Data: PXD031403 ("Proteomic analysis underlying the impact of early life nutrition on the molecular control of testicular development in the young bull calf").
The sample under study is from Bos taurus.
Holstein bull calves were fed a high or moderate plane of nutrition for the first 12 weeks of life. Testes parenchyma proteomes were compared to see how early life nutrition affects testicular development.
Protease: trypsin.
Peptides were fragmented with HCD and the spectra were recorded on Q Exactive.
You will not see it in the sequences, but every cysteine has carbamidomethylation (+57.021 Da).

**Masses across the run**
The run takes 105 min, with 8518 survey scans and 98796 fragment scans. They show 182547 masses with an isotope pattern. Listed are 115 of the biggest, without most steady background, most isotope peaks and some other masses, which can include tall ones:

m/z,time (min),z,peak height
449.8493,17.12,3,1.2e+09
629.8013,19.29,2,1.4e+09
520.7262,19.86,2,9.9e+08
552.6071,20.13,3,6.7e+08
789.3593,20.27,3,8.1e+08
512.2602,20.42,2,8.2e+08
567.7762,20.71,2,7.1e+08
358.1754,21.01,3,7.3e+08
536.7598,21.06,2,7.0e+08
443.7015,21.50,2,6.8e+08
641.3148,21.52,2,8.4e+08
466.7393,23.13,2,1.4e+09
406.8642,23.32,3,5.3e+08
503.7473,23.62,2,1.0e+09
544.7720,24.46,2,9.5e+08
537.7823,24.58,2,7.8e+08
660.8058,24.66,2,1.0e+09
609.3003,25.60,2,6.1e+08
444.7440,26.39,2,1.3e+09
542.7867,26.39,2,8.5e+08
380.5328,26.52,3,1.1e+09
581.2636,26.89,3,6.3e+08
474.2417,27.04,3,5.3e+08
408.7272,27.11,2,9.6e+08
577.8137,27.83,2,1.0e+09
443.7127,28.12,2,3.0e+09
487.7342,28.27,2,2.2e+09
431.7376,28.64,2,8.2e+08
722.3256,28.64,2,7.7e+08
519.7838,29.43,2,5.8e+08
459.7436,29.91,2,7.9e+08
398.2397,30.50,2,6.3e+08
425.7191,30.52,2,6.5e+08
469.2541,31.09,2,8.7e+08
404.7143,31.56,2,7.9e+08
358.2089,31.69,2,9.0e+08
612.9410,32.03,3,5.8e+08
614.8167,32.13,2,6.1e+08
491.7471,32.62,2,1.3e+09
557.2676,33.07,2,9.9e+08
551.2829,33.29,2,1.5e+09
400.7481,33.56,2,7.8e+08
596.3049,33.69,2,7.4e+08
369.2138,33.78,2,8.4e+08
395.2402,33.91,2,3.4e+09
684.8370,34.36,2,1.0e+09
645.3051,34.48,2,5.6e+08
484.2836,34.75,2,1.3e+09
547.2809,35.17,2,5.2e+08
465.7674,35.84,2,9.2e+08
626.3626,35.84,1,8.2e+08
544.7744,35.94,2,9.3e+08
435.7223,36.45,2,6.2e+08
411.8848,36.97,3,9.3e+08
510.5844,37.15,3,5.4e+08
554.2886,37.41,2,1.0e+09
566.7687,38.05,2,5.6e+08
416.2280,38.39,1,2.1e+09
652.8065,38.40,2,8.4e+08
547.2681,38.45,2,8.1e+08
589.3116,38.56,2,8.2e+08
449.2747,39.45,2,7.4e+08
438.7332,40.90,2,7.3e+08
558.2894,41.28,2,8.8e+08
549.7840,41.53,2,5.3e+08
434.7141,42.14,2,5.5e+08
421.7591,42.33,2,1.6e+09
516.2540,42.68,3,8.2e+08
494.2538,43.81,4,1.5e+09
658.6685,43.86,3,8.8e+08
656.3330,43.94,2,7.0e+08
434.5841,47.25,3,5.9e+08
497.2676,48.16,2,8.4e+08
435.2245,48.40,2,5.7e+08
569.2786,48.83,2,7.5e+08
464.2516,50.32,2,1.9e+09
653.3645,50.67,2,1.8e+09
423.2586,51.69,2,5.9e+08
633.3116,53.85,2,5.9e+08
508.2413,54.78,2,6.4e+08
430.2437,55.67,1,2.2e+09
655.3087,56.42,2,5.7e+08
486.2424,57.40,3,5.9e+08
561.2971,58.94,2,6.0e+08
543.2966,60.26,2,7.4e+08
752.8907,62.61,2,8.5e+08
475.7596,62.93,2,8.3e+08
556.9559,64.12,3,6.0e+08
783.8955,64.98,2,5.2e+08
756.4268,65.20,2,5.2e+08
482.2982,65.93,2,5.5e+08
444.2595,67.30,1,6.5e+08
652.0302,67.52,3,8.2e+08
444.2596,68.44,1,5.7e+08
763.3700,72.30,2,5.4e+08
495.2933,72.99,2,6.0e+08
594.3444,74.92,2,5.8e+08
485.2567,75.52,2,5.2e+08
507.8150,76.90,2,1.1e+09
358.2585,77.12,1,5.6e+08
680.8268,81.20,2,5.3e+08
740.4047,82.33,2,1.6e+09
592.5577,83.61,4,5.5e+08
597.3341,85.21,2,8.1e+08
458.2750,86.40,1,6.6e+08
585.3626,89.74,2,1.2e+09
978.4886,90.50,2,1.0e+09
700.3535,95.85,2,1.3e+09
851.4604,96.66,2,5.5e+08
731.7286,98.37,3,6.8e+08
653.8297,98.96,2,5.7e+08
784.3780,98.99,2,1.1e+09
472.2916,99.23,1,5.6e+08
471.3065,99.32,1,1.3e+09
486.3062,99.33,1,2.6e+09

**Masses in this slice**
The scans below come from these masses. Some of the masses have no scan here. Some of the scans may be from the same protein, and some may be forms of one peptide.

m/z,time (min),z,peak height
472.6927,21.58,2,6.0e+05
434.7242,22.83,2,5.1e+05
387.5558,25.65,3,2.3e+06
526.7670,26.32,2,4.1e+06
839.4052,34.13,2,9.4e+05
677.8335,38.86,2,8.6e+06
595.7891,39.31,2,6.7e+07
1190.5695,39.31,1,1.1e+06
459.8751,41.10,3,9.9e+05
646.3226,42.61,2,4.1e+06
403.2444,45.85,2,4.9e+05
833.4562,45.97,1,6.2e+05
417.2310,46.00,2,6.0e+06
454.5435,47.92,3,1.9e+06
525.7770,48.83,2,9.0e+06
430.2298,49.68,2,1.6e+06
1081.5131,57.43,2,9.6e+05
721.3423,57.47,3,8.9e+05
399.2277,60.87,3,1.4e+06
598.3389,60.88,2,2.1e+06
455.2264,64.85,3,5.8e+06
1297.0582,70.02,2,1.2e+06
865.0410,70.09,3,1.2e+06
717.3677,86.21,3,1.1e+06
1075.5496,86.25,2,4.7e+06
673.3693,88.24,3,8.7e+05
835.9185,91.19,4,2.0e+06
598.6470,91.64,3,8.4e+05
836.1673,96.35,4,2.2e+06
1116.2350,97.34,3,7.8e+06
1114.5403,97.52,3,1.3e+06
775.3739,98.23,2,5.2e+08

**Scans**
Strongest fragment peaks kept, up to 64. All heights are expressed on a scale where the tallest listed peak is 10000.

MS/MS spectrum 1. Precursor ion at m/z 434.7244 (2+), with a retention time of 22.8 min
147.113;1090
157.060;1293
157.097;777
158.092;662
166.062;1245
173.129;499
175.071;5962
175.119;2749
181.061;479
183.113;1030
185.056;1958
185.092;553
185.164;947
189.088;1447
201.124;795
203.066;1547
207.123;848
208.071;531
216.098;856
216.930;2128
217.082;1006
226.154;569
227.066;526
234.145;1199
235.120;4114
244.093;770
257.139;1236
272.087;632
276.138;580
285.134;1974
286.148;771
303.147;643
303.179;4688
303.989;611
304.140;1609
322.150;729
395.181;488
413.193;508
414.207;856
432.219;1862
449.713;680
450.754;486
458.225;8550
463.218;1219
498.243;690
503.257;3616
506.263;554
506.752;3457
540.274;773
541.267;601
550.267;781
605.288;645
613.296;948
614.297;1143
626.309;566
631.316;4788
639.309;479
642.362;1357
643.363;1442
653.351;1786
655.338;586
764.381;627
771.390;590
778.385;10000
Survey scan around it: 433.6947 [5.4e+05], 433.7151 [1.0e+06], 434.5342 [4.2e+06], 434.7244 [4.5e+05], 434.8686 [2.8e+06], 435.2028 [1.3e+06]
Matched peaks:
| m/z | ion |
|---|---|
| 147.113 | y1 +K |
| 540.274 | y4 +ETY |
| 653.351 | y5 +L |
| 216.098 | b2 +SQ |
| 458.225 | b4 +LE |
| 764.381 | y6-NH3 |
| 541.267 | b5-H2O |
Peptide: SQLETYK - 0.90
Source protein: Hook microtubule tethering protein 3 (HOOK3, A0A3Q1LTM2)

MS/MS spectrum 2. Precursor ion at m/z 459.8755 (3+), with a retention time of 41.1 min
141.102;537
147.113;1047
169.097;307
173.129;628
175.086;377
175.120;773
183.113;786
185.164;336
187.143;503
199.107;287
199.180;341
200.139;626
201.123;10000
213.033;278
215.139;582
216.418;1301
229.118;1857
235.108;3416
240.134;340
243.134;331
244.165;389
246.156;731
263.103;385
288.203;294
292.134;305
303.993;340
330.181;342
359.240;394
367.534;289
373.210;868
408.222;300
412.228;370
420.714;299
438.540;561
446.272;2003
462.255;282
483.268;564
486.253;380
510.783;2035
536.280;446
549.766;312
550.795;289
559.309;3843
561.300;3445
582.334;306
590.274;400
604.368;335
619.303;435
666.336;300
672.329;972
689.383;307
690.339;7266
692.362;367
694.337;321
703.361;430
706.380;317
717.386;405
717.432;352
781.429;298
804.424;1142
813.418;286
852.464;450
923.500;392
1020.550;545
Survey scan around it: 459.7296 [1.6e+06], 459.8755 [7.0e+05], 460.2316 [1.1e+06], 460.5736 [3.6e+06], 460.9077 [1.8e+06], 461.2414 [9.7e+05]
Matched peaks:
| m/z | ion |
|---|---|
| 147.113 | y1 +K |
| 590.274 | y5 |
| 703.361 | y6 +L |
| 420.714 | y7++ +H |
| 549.766 | y9-NH3++ |
| 438.540 | p-CH4SO+++ |
Peptide: M(+15.99)DQFHLDDNVK - 0.90
Source protein: Serine/threonine kinase 31 (STK31, A0AAA9TTV1)

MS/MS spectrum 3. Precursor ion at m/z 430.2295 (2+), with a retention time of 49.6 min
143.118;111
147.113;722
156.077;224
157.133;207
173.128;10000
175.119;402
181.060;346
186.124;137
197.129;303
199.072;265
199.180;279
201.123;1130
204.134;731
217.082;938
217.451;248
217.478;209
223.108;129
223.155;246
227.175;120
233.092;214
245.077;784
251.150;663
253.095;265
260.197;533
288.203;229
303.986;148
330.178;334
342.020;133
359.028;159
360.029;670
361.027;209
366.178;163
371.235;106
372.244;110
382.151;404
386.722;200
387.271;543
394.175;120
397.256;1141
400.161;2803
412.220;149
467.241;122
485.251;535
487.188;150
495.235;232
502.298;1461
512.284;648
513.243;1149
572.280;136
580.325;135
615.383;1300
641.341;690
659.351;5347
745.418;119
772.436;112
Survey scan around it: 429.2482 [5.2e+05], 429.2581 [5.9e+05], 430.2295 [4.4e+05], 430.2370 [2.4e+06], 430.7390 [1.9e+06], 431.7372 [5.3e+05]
Matched peaks:
| m/z | ion |
|---|---|
| 175.119 | y1 +R |
| 288.203 | y2 +L |
| 387.271 | y3 +V |
| 502.298 | y4 +D |
| 615.383 | y5 +I |
| 245.077 | b2 +DE |
| 217.082 | a2 |
Peptide: DEIDVLR - 0.90
Source protein: Hook microtubule tethering protein 3 (HOOK3, A0A3Q1LTM2)

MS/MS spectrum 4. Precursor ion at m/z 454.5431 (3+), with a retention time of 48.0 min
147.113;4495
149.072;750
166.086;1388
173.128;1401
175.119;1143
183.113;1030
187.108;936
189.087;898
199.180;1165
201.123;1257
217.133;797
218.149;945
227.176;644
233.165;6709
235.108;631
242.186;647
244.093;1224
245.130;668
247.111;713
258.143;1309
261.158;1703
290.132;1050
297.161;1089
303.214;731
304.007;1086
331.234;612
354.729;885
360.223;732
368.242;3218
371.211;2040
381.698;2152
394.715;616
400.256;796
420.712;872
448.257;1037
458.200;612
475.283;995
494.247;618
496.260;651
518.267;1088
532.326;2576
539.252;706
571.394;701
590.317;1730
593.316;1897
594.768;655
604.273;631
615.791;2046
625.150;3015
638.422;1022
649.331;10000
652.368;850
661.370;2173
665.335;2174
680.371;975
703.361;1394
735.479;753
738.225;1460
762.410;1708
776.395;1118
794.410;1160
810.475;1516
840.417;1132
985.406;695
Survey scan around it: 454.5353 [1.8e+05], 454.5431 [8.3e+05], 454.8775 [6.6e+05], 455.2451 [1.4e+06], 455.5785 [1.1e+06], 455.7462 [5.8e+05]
Against scan 2, the neutral mass is about 16.00 Da lighter. Recurring here: scan 2's y1, y6 and y7++.
Matched peaks:
| m/z | ion |
|---|---|
| 147.113 | y1 +K |
| 360.223 | y3 +NV |
| 703.361 | y6 +LDD |
| 840.417 | y7 +H |
| 420.712 | y7++ |
| 494.247 | y8++ +F |
| 615.791 | y10++ +DQ |
Peptide: MDQFHLDDNVK - 0.90
Source protein: Serine/threonine kinase 31 (STK31, A0AAA9TTV1)

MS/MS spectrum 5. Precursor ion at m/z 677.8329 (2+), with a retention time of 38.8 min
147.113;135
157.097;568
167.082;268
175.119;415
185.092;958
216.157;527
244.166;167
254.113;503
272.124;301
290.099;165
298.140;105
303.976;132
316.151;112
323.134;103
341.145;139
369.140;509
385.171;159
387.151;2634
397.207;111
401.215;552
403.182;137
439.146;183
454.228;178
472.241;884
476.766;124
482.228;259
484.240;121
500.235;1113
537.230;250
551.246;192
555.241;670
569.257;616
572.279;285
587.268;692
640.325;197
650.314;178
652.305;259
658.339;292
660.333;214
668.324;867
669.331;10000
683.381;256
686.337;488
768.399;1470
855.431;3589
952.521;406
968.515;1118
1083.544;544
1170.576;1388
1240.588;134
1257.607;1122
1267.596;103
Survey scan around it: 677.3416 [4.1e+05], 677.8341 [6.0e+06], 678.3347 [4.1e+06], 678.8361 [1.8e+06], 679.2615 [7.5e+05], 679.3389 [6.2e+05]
Matched peaks:
| m/z | ion |
|---|---|
| 175.119 | y1 +R |
| 401.215 | y3 +PE |
| 572.279 | y5 +GN |
| 669.331 | y6 +P |
| 768.399 | y7 +V |
| 855.431 | y8 +S |
| 968.515 | y9 +L |
| 1083.544 | y10 +D |
| 1170.576 | y11 +S |
| 1257.607 | y12 +S |
| 185.092 | b2 +PS |
| 272.124 | b3 +S |
| 387.151 | b4 +D |
| 500.235 | b5 +L |
| 587.268 | b6 +S |
| 686.337 | b7 +V |
| 652.305 | y6-NH3 |
| 1240.588 | y12-NH3 |
| 167.082 | b2-H2O |
| 254.113 | b3-H2O |
| 369.140 | b4-H2O |
| 482.228 | b5-H2O |
| 569.257 | b6-H2O |
| 668.324 | b7-H2O |
| 157.097 | a2 |
| 472.241 | a5 |
| 658.339 | a7 |
| 290.099 | int. SSD |
| 298.140 | int. SDL-H2O |
| 316.151 | int. SDL |
| 323.134 | int. NPE-H2O |
| 341.145 | int. NPE |
| 403.182 | int. SSDL |
Peptide: PSSDLSVPGNPER - 0.99
Source protein: Protein kinase C and casein kinase substrate in neurons 2 (PACSIN2, Q1RMR9)

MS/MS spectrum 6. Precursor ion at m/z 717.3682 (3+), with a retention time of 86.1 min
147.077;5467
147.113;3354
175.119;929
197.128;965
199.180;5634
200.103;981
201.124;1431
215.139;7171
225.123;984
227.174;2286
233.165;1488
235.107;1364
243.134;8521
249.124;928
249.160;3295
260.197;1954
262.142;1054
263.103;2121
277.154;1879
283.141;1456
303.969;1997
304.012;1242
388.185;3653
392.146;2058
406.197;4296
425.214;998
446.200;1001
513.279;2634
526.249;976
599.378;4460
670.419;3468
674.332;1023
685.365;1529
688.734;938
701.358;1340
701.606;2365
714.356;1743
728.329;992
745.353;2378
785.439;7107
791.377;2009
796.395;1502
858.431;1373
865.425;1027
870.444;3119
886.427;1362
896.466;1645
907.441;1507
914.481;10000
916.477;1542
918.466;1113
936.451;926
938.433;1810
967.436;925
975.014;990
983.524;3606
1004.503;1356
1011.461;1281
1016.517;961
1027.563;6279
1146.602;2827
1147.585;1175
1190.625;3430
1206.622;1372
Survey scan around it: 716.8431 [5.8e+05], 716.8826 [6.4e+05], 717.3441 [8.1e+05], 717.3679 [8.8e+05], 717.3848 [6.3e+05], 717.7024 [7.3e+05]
Matched peaks:
| m/z | ion |
|---|---|
| 147.077 | y1 +Q |
| 907.441 | y8 |
| 1004.503 | y9 +P |
| 714.356 | b7 |
| 870.444 | b9 +VG |
| 983.524 | b10 +L |
| 1146.602 | b11 +Y |
| 796.395 | b15++ |
| 243.134 | y2-NH3 |
| 425.214 | b4-NH3 |
| 283.141 | int. PAN |
| 446.200 | int. YPAN |
Peptide: GRLDSGQVGLYPANYVEAIQ - 0.90
Source protein: Protein kinase C and casein kinase substrate in neurons 2 (PACSIN2, Q1RMR9)

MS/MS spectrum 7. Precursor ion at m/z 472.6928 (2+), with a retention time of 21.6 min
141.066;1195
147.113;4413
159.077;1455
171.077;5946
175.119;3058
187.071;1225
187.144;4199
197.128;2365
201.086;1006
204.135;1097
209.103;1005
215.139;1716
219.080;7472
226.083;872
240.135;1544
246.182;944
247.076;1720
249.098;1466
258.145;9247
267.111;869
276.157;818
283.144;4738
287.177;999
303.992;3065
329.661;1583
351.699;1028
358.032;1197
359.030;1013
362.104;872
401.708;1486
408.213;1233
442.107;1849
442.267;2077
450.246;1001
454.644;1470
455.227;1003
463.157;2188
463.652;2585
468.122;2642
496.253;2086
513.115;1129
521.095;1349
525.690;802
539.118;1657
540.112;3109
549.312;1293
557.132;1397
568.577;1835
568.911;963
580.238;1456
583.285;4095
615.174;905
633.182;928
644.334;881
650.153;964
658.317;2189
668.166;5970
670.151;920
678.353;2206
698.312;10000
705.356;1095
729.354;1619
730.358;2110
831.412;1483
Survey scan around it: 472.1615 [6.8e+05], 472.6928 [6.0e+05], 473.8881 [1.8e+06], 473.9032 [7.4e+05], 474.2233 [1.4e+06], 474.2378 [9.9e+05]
Matched peaks:
| m/z | ion |
|---|---|
| 175.119 | y1 +R |
| 496.253 | y4 +SYA |
| 583.285 | y5 +S |
| 698.312 | y6 +D |
| 247.076 | b2 +DM |
| 362.104 | b3 +D |
| 283.144 | y5-H2O++ |
| 219.080 | a2 |
Peptide: DMDSSYAR - 0.95
Source protein: Ataxin 2 (ATXN2, E1BE88)

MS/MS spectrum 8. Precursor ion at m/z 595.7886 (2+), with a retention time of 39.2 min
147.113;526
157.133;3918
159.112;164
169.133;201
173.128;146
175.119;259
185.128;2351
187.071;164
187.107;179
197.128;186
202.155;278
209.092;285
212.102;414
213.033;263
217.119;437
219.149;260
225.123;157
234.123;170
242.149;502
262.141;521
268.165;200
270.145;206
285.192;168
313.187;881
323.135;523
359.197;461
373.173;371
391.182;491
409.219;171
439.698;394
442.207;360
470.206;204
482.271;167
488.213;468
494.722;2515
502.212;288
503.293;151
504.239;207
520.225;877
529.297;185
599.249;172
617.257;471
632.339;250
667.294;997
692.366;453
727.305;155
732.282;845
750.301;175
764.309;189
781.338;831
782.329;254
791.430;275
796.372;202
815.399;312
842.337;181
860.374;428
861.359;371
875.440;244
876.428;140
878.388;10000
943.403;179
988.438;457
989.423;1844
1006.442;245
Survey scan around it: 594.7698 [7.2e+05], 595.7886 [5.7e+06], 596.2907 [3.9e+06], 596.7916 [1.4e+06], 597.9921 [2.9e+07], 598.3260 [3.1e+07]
Matched peaks:
| m/z | ion |
|---|---|
| 147.113 | y1 +K |
| 262.141 | y2 +D |
| 391.182 | y3 +E |
| 520.225 | y4 +E |
| 667.294 | y5 +F |
| 781.338 | y6 +N |
| 878.388 | y7 +P |
| 439.698 | y7++ |
| 1006.442 | y8 +Q |
| 185.128 | b2 +AL |
| 313.187 | b3 +Q |
| 373.173 | y3-H2O |
| 502.212 | y4-H2O |
| 764.309 | y6-NH3 |
| 860.374 | y7-H2O |
| 861.359 | y7-NH3 |
| 988.438 | y8-H2O |
| 989.423 | y8-NH3 |
| 494.722 | y8-H2O++ |
| 157.133 | a2 |
| 285.192 | a3 |
| 212.102 | int. PN |
| 242.149 | int. LQ |
| 488.213 | int. PNFE |
| 617.257 | int. PNFEE |
| 732.282 | int. PNFEED |
Peptide: ALQPNFEEDK - 0.99
Source protein: Prostaglandin-H2 D-isomerase (PTGDS, O02853)

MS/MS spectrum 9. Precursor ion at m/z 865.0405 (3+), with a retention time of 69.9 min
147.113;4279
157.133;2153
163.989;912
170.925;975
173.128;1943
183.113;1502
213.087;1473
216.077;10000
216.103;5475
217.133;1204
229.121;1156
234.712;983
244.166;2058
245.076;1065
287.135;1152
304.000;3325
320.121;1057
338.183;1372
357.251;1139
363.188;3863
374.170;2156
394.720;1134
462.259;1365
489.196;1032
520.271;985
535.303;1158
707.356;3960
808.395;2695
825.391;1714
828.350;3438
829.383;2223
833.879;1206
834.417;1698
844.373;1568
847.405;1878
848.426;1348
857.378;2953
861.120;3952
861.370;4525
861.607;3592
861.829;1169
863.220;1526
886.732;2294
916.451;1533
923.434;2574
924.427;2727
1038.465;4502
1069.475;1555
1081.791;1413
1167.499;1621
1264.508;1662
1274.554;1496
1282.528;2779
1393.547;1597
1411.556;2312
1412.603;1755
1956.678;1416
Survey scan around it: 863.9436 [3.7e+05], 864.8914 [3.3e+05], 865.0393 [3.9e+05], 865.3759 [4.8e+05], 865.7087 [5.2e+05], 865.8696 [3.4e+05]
Matched peaks:
| m/z | ion |
|---|---|
| 147.113 | y1 +K |
| 363.188 | y3 +SE |
| 462.259 | y4 +V |
| 707.356 | y7 +GST |
| 923.434 | y9 +DT |
| 1038.465 | y10 +D |
| 1167.499 | y11 +E |
| 1282.528 | y12 +D |
| 1411.556 | y13 +E |
| 828.350 | y15++ +PF |
| 287.135 | b3 +SAQ |
| 374.170 | b4 +S |
| 1264.508 | y12-H2O |
| 1393.547 | y13-H2O |
| 489.196 | int. PFED |
Peptide: SAQSLSSYNPFEDEDDTGSTVSEK - 0.99
Source protein: Protein kinase C and casein kinase substrate in neurons 2 (PACSIN2, Q1RMR9)

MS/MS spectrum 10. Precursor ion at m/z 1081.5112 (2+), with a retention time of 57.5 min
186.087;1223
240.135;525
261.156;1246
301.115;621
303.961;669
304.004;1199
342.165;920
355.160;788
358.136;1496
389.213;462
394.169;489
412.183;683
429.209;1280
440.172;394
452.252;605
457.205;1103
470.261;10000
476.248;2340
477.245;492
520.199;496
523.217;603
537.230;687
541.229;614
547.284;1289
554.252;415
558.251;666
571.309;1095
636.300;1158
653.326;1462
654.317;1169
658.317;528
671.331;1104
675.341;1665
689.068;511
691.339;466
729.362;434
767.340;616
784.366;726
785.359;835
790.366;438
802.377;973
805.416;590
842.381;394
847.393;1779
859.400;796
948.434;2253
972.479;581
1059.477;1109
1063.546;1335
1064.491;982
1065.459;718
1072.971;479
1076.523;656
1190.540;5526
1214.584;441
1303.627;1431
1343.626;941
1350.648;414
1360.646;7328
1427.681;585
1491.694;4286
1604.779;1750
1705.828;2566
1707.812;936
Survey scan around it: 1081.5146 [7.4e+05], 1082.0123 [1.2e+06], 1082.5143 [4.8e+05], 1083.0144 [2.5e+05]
Matched peaks:
| m/z | ion |
|---|---|
| 261.156 | y2 +NK |
| 389.213 | y3 +Q |
| 476.248 | y4 +S |
| 547.284 | y5 +A |
| 675.341 | y6 +Q |
| 790.366 | y7 +D |
| 847.393 | y8 +G |
| 948.434 | y9 +T |
| 1190.540 | y11 +NQ |
| 1303.627 | y12 +I |
| 1360.646 | y13 +G |
| 1491.694 | y14 +M |
| 1604.779 | y15 +L |
| 1705.828 | y16 +T |
| 186.087 | b2 +NA |
| 301.115 | b3 +D |
| 358.136 | b4 +G |
| 457.205 | b5 +V |
| 558.251 | b6 +T |
| 671.331 | b7 +L |
| 802.377 | b8 +M |
| 859.400 | b9 +G |
| 972.479 | b10 +I |
| 1214.584 | b12 +NQ |
| 658.317 | y6-NH3 |
| 1059.477 | y10-NH3 |
| 1343.626 | y13-NH3 |
| 440.172 | b5-NH3 |
| 541.229 | b6-NH3 |
| 653.326 | b7-H2O |
| 654.317 | b7-NH3 |
| 784.366 | b8-H2O |
| 785.359 | b8-NH3 |
| 842.381 | b9-NH3 |
| 429.209 | a5 |
Peptide: NADGVTLMGINQTGDQASQNK - 0.99
Source protein: Protein kinase C and casein kinase substrate in neurons 2 (PACSIN2, Q1RMR9)

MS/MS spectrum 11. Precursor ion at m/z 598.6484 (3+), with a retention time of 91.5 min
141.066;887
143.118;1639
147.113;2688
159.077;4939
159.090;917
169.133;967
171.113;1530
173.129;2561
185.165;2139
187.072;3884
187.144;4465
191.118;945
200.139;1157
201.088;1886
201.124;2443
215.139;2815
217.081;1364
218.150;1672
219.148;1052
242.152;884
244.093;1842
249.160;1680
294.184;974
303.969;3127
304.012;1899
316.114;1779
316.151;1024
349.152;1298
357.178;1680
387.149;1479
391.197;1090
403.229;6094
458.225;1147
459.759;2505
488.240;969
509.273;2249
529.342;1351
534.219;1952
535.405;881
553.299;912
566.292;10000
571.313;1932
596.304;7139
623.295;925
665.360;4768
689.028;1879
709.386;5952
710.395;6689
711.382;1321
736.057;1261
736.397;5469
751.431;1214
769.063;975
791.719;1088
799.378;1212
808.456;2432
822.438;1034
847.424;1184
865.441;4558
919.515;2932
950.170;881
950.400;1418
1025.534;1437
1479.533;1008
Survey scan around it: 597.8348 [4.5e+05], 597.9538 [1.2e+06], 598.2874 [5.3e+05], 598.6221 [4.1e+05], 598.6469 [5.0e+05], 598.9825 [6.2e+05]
Matched peaks:
| m/z | ion |
|---|---|
| 147.113 | y1 +K |
| 218.150 | y2 +A |
| 403.229 | y4 +GQ |
| 566.292 | y5 +Y |
| 665.360 | y6 +V |
| 736.397 | y7 +A |
| 865.441 | y8 +E |
| 215.139 | b2 +TL |
| 458.225 | b4 +QD |
| 571.313 | b5 +L |
| 200.139 | y2-H2O |
| 201.124 | y2-NH3 |
| 847.424 | y8-H2O |
| 553.299 | b5-H2O |
| 799.378 | b8-NH3 |
| 187.144 | a2 |
| 316.151 | int. DLS |
| 349.152 | int. YGQ |
| 357.178 | int. LQD |
| 391.197 | int. AVYG |
Peptide: TLQDLSASLEAVYGQAK - 0.99
Source protein: Serine/threonine kinase 31 (STK31, A0AAA9TTV1)
Another precursor seems to contribute: DAEAFYASEVLSTNFK, 3+, precursor 597.95. Ions: b2 187.072, b3 316.114, b4 387.149, y4 509.273, b5 534.219, y5 596.304, y6 709.386, y7 808.456

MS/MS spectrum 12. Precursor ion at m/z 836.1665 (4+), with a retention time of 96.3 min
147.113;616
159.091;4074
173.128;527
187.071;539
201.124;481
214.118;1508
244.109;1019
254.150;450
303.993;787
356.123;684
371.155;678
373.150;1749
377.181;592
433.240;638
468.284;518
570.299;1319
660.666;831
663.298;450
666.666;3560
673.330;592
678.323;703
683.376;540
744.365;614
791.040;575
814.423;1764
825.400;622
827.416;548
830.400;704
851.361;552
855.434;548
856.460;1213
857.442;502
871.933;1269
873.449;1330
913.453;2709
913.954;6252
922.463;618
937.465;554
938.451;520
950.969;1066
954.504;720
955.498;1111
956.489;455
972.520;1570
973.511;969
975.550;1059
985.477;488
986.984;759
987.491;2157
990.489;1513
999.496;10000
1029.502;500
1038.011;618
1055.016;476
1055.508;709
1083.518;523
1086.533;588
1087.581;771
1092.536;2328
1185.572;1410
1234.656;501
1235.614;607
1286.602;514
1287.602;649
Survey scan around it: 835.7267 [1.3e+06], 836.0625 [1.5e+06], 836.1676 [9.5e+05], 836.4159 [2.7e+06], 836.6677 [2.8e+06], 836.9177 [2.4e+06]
Matched peaks:
| m/z | ion |
|---|---|
| 147.113 | y1 +K |
| 433.240 | y4 +QGT |
| 570.299 | y5 +H |
| 683.376 | y6 +I |
| 1087.581 | y9 +YQL |
| 1234.656 | y10 +F |
| 814.423 | y14++ |
| 871.933 | y15++ +N(+0.98) |
| 922.463 | y16++ +T |
| 950.969 | y17++ +G |
| 999.496 | y18++ +P |
| 666.666 | y18+++ |
| 1092.536 | y20++ +GE |
| 1185.572 | y21++ +W |
| 214.118 | b2 +VN |
| 377.181 | b3 +Y |
| 663.298 | b6 +QTG |
| 873.449 | b8 +PI |
| 972.520 | b9 +V |
| 913.453 | y16-H2O++ |
| 913.954 | y16-NH3++ |
| 990.489 | y18-H2O++ |
| 1055.016 | y19-H2O++ |
| 1055.508 | y19-NH3++ |
| 1083.518 | y20-H2O++ |
| 855.434 | b8-H2O |
| 954.504 | b9-H2O |
| 955.498 | b9-NH3 |
| 187.071 | int. GE |
| 244.109 | int. WG |
| 371.155 | int. PGTN(+0.98) |
| 373.150 | int. WGE |
| 159.091 | W immonium |
Peptide: VNYQTGPIVWGEPGTN(+0.98)GQHAFYQLIHQGTK - 0.98
Source protein: Glucose-6-phosphate isomerase (GPI, Q3ZBD7)

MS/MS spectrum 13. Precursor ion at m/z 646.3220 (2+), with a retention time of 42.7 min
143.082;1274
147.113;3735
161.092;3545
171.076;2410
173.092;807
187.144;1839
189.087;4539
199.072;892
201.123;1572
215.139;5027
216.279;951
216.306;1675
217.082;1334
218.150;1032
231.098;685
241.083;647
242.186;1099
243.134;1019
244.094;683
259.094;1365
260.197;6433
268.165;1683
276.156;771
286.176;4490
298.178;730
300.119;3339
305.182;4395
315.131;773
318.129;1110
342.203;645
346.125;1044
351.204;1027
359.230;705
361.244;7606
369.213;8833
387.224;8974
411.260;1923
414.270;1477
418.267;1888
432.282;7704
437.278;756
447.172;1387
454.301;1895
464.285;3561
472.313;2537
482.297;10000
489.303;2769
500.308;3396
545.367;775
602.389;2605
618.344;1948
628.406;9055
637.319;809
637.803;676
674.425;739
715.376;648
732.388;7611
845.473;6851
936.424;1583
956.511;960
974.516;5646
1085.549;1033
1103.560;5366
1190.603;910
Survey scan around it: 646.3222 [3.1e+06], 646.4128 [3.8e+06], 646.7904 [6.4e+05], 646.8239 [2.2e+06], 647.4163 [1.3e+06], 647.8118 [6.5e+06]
Matched peaks:
| m/z | ion |
|---|---|
| 147.113 | y1 +K |
| 218.150 | y2 +A |
| 305.182 | y3 +S |
| 418.267 | y4 +L |
| 489.303 | y5 +A |
| 618.344 | y6 +E |
| 732.388 | y7 +N |
| 845.473 | y8 +L |
| 974.516 | y9 +E |
| 1103.560 | y10 +E |
| 189.087 | b2 +TS |
| 318.129 | b3 +E |
| 447.172 | b4 +E |
| 201.123 | y2-NH3 |
| 956.511 | y9-H2O |
| 1085.549 | y10-H2O |
| 171.076 | b2-H2O |
| 300.119 | b3-H2O |
| 161.092 | a2 |
| 637.319 | p-H2O++ |
| 637.803 | p-NH3++ |
| 315.131 | int. NEA |
| 346.125 | int. SEE |
Peptide: TSEELNEALSAK - 0.99
Source protein: Hook microtubule tethering protein 3 (HOOK3, A0A3Q1LTM2)

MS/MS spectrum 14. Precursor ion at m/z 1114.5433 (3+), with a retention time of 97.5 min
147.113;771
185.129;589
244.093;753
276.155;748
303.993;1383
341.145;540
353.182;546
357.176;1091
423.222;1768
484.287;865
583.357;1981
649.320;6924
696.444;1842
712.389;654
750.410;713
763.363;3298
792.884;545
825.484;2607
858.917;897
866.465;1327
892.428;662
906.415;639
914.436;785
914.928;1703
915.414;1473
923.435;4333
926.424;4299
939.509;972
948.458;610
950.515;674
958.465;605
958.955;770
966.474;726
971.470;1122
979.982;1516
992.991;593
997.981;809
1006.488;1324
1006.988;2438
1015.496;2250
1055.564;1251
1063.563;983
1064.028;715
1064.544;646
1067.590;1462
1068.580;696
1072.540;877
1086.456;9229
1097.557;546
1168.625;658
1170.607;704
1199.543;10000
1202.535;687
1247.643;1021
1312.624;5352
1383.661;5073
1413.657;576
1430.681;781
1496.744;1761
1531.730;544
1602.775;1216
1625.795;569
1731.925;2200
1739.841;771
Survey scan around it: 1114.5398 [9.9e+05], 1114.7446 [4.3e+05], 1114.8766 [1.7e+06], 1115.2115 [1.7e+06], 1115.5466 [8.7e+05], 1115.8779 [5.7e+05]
Matched peaks:
| m/z | ion |
|---|---|
| 147.113 | y1 +K |
| 276.155 | y2 +E |
| 423.222 | y3 +F |
| 649.320 | y5 +PE |
| 763.363 | y6 +N |
| 926.424 | y7 +Y |
| 1086.456 | y8 +C |
| 1199.543 | y9 +L |
| 1312.624 | y10 +I |
| 1383.661 | y11 +A |
| 1496.744 | y12 +L |
| 1625.795 | y13 +E |
| 1739.841 | y14 +N |
| 484.287 | b4 |
| 583.357 | b5 +V |
| 696.444 | b6 +L |
| 825.484 | b7 +E |
| 1067.590 | b9 +NQ |
| 1168.625 | b10 +T |
| 1430.681 | b12 +M(+15.99)D |
| 1531.730 | b13 +T |
| 1602.775 | b14 +A |
| 858.917 | b15++ +N |
| 923.435 | b16++ +E |
| 979.982 | b17++ +L |
| 1015.496 | b18++ +A |
| 1413.657 | b12-NH3 |
| 792.884 | b14-H2O++ |
| 914.436 | b16-H2O++ |
| 914.928 | b16-NH3++ |
| 971.470 | b17-NH3++ |
| 1006.488 | b18-H2O++ |
| 1006.988 | b18-NH3++ |
| 185.129 | int. LA |
| 244.093 | int. EN |
| 341.145 | int. NPE |
| 357.176 | int. LEN |
Peptide: IRVDVLENQTM(+15.99)DTANELAILCYNPEFEK - 0.99
Source protein: Glutathione S-transferase (LOC783879, F6QEM8)

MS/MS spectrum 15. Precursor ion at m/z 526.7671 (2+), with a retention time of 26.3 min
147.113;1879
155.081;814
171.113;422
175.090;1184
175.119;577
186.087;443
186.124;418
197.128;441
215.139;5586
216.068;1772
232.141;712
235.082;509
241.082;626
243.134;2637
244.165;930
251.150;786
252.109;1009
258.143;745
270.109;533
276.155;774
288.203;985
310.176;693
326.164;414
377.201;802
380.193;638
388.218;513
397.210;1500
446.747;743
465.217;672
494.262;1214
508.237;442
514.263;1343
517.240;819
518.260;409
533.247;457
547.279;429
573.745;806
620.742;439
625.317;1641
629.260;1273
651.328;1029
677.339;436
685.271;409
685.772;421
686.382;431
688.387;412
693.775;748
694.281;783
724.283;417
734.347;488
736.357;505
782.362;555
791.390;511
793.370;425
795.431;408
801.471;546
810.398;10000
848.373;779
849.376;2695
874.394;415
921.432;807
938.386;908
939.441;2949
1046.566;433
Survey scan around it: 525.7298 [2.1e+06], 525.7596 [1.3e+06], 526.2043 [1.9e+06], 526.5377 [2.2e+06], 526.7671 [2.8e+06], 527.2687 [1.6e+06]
Matched peaks:
| m/z | ion |
|---|---|
| 147.113 | y1 +K |
| 310.176 | y2 +Y |
| 397.210 | y3 +S |
| 625.317 | y5 +VE |
| 810.398 | y7 +GQ |
| 939.441 | y8 +E |
| 243.134 | b2 +LE |
| 508.237 | y4-H2O |
| 736.357 | y6-NH3 |
| 793.370 | y7-NH3 |
| 921.432 | y8-H2O |
| 215.139 | a2 |
| 186.087 | int. GQ |
Peptide: LEGQVESYK - 0.99
Source protein: Hook microtubule tethering protein 3 (HOOK3, A0A3Q1LTM2)

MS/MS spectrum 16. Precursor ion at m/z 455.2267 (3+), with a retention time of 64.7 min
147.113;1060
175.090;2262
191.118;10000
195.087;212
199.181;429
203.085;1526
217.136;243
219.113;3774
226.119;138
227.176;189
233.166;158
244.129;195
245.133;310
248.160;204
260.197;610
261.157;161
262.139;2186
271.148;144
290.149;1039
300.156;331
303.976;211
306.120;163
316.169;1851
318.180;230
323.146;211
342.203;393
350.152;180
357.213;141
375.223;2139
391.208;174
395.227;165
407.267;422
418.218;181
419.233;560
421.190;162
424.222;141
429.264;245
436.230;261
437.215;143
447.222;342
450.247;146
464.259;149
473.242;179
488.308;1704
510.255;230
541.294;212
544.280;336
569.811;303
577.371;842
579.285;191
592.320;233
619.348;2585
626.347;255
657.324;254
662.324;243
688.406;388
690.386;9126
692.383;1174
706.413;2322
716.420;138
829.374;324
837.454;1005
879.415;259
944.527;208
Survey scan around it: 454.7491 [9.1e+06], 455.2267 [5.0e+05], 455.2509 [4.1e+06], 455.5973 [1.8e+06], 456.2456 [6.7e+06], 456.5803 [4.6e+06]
Matched peaks:
| m/z | ion |
|---|---|
| 147.113 | y1 +K |
| 248.160 | y2 +T |
| 395.227 | y3 +F |
| 510.255 | y4 +D |
| 657.324 | y5 +F |
| 829.374 | y7 +GD |
| 323.146 | b3 +QHG |
| 436.230 | b4 +I |
| 592.320 | b6 +VG |
| 306.120 | b3-NH3 |
| 418.218 | b4-H2O |
Peptide: QHGIVGDFDFTK - 0.90
Source protein: Serine/threonine kinase 31 (STK31, A0AAA9TTV1)
Another precursor seems to contribute: AFAMIIDK, 2+, precursor 454.75. Ions: b2 219.113, y2 262.139, b3 290.149, y3 375.223, b4 421.190, y4 488.308, y5 619.348, y6 690.386, y7 837.454

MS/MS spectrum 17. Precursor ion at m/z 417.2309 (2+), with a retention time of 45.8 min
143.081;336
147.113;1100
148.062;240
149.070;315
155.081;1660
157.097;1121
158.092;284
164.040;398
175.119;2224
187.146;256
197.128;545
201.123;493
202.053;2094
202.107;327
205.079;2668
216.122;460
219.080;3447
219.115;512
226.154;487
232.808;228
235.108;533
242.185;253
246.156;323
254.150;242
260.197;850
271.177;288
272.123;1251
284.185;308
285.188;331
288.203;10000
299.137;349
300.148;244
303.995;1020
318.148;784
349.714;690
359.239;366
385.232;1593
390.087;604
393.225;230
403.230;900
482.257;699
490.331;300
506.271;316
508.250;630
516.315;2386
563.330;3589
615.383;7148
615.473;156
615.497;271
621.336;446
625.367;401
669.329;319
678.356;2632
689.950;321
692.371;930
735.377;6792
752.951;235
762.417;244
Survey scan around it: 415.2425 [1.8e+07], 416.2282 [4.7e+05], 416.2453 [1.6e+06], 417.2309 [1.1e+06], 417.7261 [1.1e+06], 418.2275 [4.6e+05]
Matched peaks:
| m/z | ion |
|---|---|
| 175.119 | y1 +R |
| 288.203 | y2 +L |
| 403.230 | y3 +D |
| 516.315 | y4 +L |
| 615.383 | y5 +V |
| 762.417 | y6 +M(+15.99) |
| 219.080 | b2 +AM(+15.99) |
| 318.148 | b3 +V |
| 158.092 | y1-NH3 |
| 271.177 | y2-NH3 |
| 155.081 | b2-CH4SO |
| 254.150 | b3-CH4SO |
| 385.232 | p-CH4SO++ |
Peptide: AM(+15.99)VLDLR - 0.99
Source protein: Proteasome activator complex subunit 2 (PSME2, Q5E9G3)

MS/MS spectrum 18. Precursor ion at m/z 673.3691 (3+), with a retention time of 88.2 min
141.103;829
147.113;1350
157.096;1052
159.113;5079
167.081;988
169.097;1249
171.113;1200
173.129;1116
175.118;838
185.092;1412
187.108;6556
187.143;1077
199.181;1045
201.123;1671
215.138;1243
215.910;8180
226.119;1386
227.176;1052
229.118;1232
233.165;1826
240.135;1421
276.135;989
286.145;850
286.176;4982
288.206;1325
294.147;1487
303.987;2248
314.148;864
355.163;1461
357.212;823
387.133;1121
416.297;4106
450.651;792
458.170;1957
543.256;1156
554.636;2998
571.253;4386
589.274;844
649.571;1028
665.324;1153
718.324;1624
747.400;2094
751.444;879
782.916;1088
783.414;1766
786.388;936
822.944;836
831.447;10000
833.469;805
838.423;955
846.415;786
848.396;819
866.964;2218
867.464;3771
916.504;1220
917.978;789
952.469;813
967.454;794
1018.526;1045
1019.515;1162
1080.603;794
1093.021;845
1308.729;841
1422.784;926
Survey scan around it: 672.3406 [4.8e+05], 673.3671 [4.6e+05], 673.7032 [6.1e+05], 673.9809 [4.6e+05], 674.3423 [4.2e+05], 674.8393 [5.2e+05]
Matched peaks:
| m/z | ion |
|---|---|
| 147.113 | y1 +K |
| 416.297 | y3 +LR |
| 751.444 | y6 +STF |
| 1080.603 | y9 +N(+0.98)LT |
| 747.400 | y14++ |
| 782.916 | y15++ +A |
| 831.447 | y16++ +P |
| 866.964 | y17++ +A |
| 916.504 | y18++ +V |
| 187.108 | b2 +SV |
| 286.176 | b3 +V |
| 357.212 | b4 +A |
| 169.097 | b2-H2O |
| 159.113 | a2 |
| 240.135 | int. APA |
| 355.163 | int. PAAD |
| 783.414 | y15++ iso1 |
| 867.464 | y17++ iso1 |
Peptide: SVVAPAADGGLN(+0.98)LTSTFLRK - 0.95
Source protein: Prostaglandin-H2 D-isomerase (PTGDS, O02853)

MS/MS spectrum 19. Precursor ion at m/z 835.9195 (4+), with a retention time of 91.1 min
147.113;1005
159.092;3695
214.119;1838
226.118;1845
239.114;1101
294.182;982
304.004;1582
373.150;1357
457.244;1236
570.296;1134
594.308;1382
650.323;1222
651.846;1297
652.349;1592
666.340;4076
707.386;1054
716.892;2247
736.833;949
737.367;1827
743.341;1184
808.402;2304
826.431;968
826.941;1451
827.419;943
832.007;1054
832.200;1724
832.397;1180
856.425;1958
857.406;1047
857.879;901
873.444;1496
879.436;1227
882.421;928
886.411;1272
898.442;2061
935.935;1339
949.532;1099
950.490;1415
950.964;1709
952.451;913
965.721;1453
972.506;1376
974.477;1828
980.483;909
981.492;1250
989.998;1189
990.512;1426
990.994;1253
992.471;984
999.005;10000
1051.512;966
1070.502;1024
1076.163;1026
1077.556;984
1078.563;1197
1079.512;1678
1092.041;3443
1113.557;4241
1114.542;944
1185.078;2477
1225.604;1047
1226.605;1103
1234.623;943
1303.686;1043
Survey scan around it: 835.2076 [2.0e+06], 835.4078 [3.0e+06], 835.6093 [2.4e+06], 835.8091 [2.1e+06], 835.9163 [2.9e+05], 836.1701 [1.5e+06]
Relative to scan 12, the neutral mass is about 0.99 Da lighter. Shared peaks include scan 12's b2, b8, b9, y1 and y5. Moved by the same mass, divided by the ion's charge: scan 12's y17++ to 950.490, y18++ to 999.005, y18+++ to 666.340, y20++ to 1092.041, y21++ to 1185.078.
Matched peaks:
| m/z | ion |
|---|---|
| 147.113 | y1 +K |
| 570.296 | y5 |
| 950.490 | y17++ |
| 999.005 | y18++ +P |
| 666.340 | y18+++ |
| 1092.041 | y20++ +GE |
| 1185.078 | y21++ +W |
| 1234.623 | y22++ +V |
| 214.119 | b2 +VN |
| 873.444 | b8 |
| 972.506 | b9 +V |
| 989.998 | y18-H2O++ |
| 1225.604 | y22-H2O++ |
| 743.341 | b7-NH3 |
| 856.425 | b8-NH3 |
| 373.150 | int. WGE |
| 159.092 | W immonium |
Peptide: VNYQTGPIVWGEPGTNGQHAFYQLIHQGTK - 0.90
Source protein: Glucose-6-phosphate isomerase (GPI, Q3ZBD7)

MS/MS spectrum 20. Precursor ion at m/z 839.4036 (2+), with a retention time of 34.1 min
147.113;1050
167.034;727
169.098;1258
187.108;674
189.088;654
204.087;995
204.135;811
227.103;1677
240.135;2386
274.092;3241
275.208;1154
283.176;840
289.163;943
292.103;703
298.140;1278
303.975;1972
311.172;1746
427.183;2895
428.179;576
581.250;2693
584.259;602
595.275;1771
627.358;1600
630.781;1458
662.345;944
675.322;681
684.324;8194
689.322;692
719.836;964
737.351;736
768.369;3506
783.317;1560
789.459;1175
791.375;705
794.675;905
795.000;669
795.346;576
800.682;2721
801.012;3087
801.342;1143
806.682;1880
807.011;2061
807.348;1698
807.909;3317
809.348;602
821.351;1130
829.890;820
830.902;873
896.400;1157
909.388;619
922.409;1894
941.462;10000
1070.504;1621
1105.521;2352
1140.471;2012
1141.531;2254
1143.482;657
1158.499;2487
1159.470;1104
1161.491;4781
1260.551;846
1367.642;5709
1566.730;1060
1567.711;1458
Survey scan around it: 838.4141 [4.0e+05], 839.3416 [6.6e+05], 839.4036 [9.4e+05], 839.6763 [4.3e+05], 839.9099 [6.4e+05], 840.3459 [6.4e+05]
Matched peaks:
| m/z | ion |
|---|---|
| 289.163 | y3 +GGR |
| 627.358 | y7 |
| 941.462 | y10 +PGC |
| 1070.504 | y11 +E |
| 1367.642 | y14 +PEA |
| 684.324 | y14++ |
| 719.836 | y15++ +A |
| 768.369 | y16++ +P |
| 240.135 | b3 +AAP |
| 311.172 | b4 +A |
| 737.351 | b8 |
| 675.322 | y14-H2O++ |
| 283.176 | a4 |
| 298.140 | int. APE |
| 427.183 | int. PEAE |
| 595.275 | int. PAPEAE |
Peptide: AAPAPEAEPGCPVAAGGR - 0.90
Source protein: Cytoplasmic 60S subunit biogenesis factor ZNF622 (ZNF622, F1N194)

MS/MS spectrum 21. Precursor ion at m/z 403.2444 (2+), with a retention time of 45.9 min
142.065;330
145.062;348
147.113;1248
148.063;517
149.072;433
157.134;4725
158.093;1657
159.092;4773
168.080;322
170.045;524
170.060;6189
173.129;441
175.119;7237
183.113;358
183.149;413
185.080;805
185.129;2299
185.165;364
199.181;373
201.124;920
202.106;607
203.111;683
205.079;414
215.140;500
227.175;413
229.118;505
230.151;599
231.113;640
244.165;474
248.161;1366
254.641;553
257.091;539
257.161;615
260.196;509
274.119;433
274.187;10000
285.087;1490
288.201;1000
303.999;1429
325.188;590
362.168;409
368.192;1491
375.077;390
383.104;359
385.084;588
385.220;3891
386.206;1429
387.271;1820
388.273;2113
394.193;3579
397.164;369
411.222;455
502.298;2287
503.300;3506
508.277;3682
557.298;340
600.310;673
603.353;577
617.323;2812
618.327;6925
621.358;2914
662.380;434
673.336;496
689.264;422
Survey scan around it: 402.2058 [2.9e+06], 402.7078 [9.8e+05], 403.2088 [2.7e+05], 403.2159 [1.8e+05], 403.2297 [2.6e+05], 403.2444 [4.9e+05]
Matched peaks:
| m/z | ion |
|---|---|
| 147.113 | y1 +K |
| 248.161 | y2 +T |
| 411.222 | y3 +Y |
| 508.277 | y4 +P |
| 254.641 | y4++ |
| 621.358 | y5 +L |
| 185.129 | b2 +AI |
| 230.151 | y2-H2O |
| 394.193 | y3-NH3 |
| 603.353 | y5-H2O |
| 157.134 | a2 |
| 362.168 | int. PYT |
Peptide: AILPYTK - 0.98
Source protein: Ras GTPase-activating protein 1 (RASA1, P09851)

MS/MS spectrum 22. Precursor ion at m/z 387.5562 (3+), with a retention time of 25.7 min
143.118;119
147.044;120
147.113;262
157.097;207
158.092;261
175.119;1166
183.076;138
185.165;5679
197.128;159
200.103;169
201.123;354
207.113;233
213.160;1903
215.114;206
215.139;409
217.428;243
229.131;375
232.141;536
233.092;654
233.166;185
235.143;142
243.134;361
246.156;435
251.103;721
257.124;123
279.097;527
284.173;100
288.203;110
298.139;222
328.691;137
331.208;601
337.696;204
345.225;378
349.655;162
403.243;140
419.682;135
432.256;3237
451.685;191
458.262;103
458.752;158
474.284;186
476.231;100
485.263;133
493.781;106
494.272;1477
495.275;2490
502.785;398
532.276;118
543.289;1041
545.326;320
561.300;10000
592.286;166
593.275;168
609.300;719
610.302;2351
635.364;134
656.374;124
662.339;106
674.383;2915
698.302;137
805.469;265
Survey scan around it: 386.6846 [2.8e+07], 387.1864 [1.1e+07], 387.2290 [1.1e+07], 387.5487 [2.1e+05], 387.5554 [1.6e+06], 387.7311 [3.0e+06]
Matched peaks:
| m/z | ion |
|---|---|
| 147.113 | y1 +K |
| 284.173 | y2 +H |
| 635.364 | y5 +HTL |
| 805.469 | y7 +GL |
| 403.243 | y7++ |
| 502.785 | y9++ +AQ |
| 157.097 | b2 +GV |
| 458.262 | y8-H2O++ |
| 458.752 | y8-NH3++ |
| 493.781 | y9-H2O++ |
| 494.272 | y9-NH3++ |
Peptide: GVAQGLHTLHK - 0.70; or something else - 0.30
Source protein: Serine/threonine kinase 31 (STK31, A0AAA9TTV1), if the peptide is right

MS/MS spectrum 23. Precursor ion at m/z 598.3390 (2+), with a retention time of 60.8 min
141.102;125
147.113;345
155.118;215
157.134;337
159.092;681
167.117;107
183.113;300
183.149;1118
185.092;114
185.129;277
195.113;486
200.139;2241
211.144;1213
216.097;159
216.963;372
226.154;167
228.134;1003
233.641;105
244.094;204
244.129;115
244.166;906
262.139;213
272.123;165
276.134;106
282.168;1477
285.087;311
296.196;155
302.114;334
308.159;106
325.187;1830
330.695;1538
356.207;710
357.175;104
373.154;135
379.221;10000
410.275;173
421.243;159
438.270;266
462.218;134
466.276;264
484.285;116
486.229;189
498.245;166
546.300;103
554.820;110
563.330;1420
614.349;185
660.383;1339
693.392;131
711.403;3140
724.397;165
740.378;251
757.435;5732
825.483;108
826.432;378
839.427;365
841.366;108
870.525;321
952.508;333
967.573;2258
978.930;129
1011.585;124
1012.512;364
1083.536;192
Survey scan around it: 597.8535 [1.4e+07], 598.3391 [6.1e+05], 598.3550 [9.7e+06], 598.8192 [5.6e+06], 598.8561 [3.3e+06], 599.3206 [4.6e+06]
Matched peaks:
| m/z | ion |
|---|---|
| 147.113 | y1 +K |
| 825.483 | y7 |
| 1011.585 | y9 +SV |
| 554.820 | y10++ +P |
| 185.092 | b2 +SP |
| 272.123 | b3 +S |
| 244.129 | a3 |
Peptide: SPSVDHLLSIK - 0.90
Source protein: Serine/threonine kinase 31 (STK31, A0AAA9TTV1)
Another precursor seems to contribute: NLPLPPPPPPR, 2+, precursor 597.85. Ions: b2 228.134, b3 325.187, b4 438.270, y4 466.276, y5 563.330, y6 660.383, y7 757.435, y9 967.573

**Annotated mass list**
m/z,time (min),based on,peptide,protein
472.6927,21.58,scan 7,DMDSSYAR,ATXN2
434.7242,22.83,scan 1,SQLETYK,HOOK3
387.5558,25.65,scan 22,GVAQGLHTLHK (uncertain),"STK31, if the peptide is right"
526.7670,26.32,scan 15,LEGQVESYK,HOOK3
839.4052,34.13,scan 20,AAPAPEAEPGCPVAAGGR,ZNF622
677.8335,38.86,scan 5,PSSDLSVPGNPER,PACSIN2
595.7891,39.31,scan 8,ALQPNFEEDK,PTGDS
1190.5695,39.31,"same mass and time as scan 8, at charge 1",ALQPNFEEDK,PTGDS
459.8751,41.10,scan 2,M(+15.99)DQFHLDDNVK,STK31
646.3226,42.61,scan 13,TSEELNEALSAK,HOOK3
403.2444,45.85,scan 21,AILPYTK,RASA1
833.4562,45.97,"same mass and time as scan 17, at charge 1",AM(+15.99)VLDLR,PSME2
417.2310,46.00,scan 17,AM(+15.99)VLDLR,PSME2
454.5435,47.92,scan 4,MDQFHLDDNVK,STK31
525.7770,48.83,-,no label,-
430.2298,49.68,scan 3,DEIDVLR,HOOK3
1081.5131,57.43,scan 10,NADGVTLMGINQTGDQASQNK,PACSIN2
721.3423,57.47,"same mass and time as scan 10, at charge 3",NADGVTLMGINQTGDQASQNK,PACSIN2
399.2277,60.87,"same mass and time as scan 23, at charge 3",SPSVDHLLSIK,STK31
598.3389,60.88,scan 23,SPSVDHLLSIK,STK31
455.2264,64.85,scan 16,QHGIVGDFDFTK,STK31
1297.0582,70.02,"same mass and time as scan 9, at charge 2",SAQSLSSYNPFEDEDDTGSTVSEK,PACSIN2
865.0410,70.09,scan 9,SAQSLSSYNPFEDEDDTGSTVSEK,PACSIN2
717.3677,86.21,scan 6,GRLDSGQVGLYPANYVEAIQ,PACSIN2
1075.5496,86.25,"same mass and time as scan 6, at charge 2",GRLDSGQVGLYPANYVEAIQ,PACSIN2
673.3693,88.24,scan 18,SVVAPAADGGLN(+0.98)LTSTFLRK,PTGDS
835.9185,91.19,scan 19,VNYQTGPIVWGEPGTNGQHAFYQLIHQGTK,GPI
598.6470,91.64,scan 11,TLQDLSASLEAVYGQAK,STK31
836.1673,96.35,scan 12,VNYQTGPIVWGEPGTN(+0.98)GQHAFYQLIHQGTK,GPI
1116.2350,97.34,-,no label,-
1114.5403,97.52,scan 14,IRVDVLENQTM(+15.99)DTANELAILCYNPEFEK,Glutathione S-transferase (F6QEM8)
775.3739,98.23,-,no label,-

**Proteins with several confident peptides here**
- Scans 1, 3, 13 and 15: 4 peptides of Hook microtubule tethering protein 3 (HOOK3, A0A3Q1LTM2). These scans cover residues 181-192, 301-307, 316-324 and 366-372 of its 720 residues.
- Scans 2, 4, 11, 16 and 23: 4 peptides of Serine/threonine kinase 31 (STK31, A0AAA9TTV1). These scans cover residues 474-490, 627-637, 870-881 and 942-952 of its 1022 residues. Scan 22 may belong here too.
- Scans 5, 6, 9 and 10: 4 peptides of Protein kinase C and casein kinase substrate in neurons 2 (PACSIN2, Q1RMR9). These scans cover residues 320-377 and 467-486 of its 486 residues.
- Scans 8 and 18: 2 peptides of Prostaglandin-H2 D-isomerase (PTGDS, O02853). These scans cover residues 29-38 and 67-86 of its 191 residues.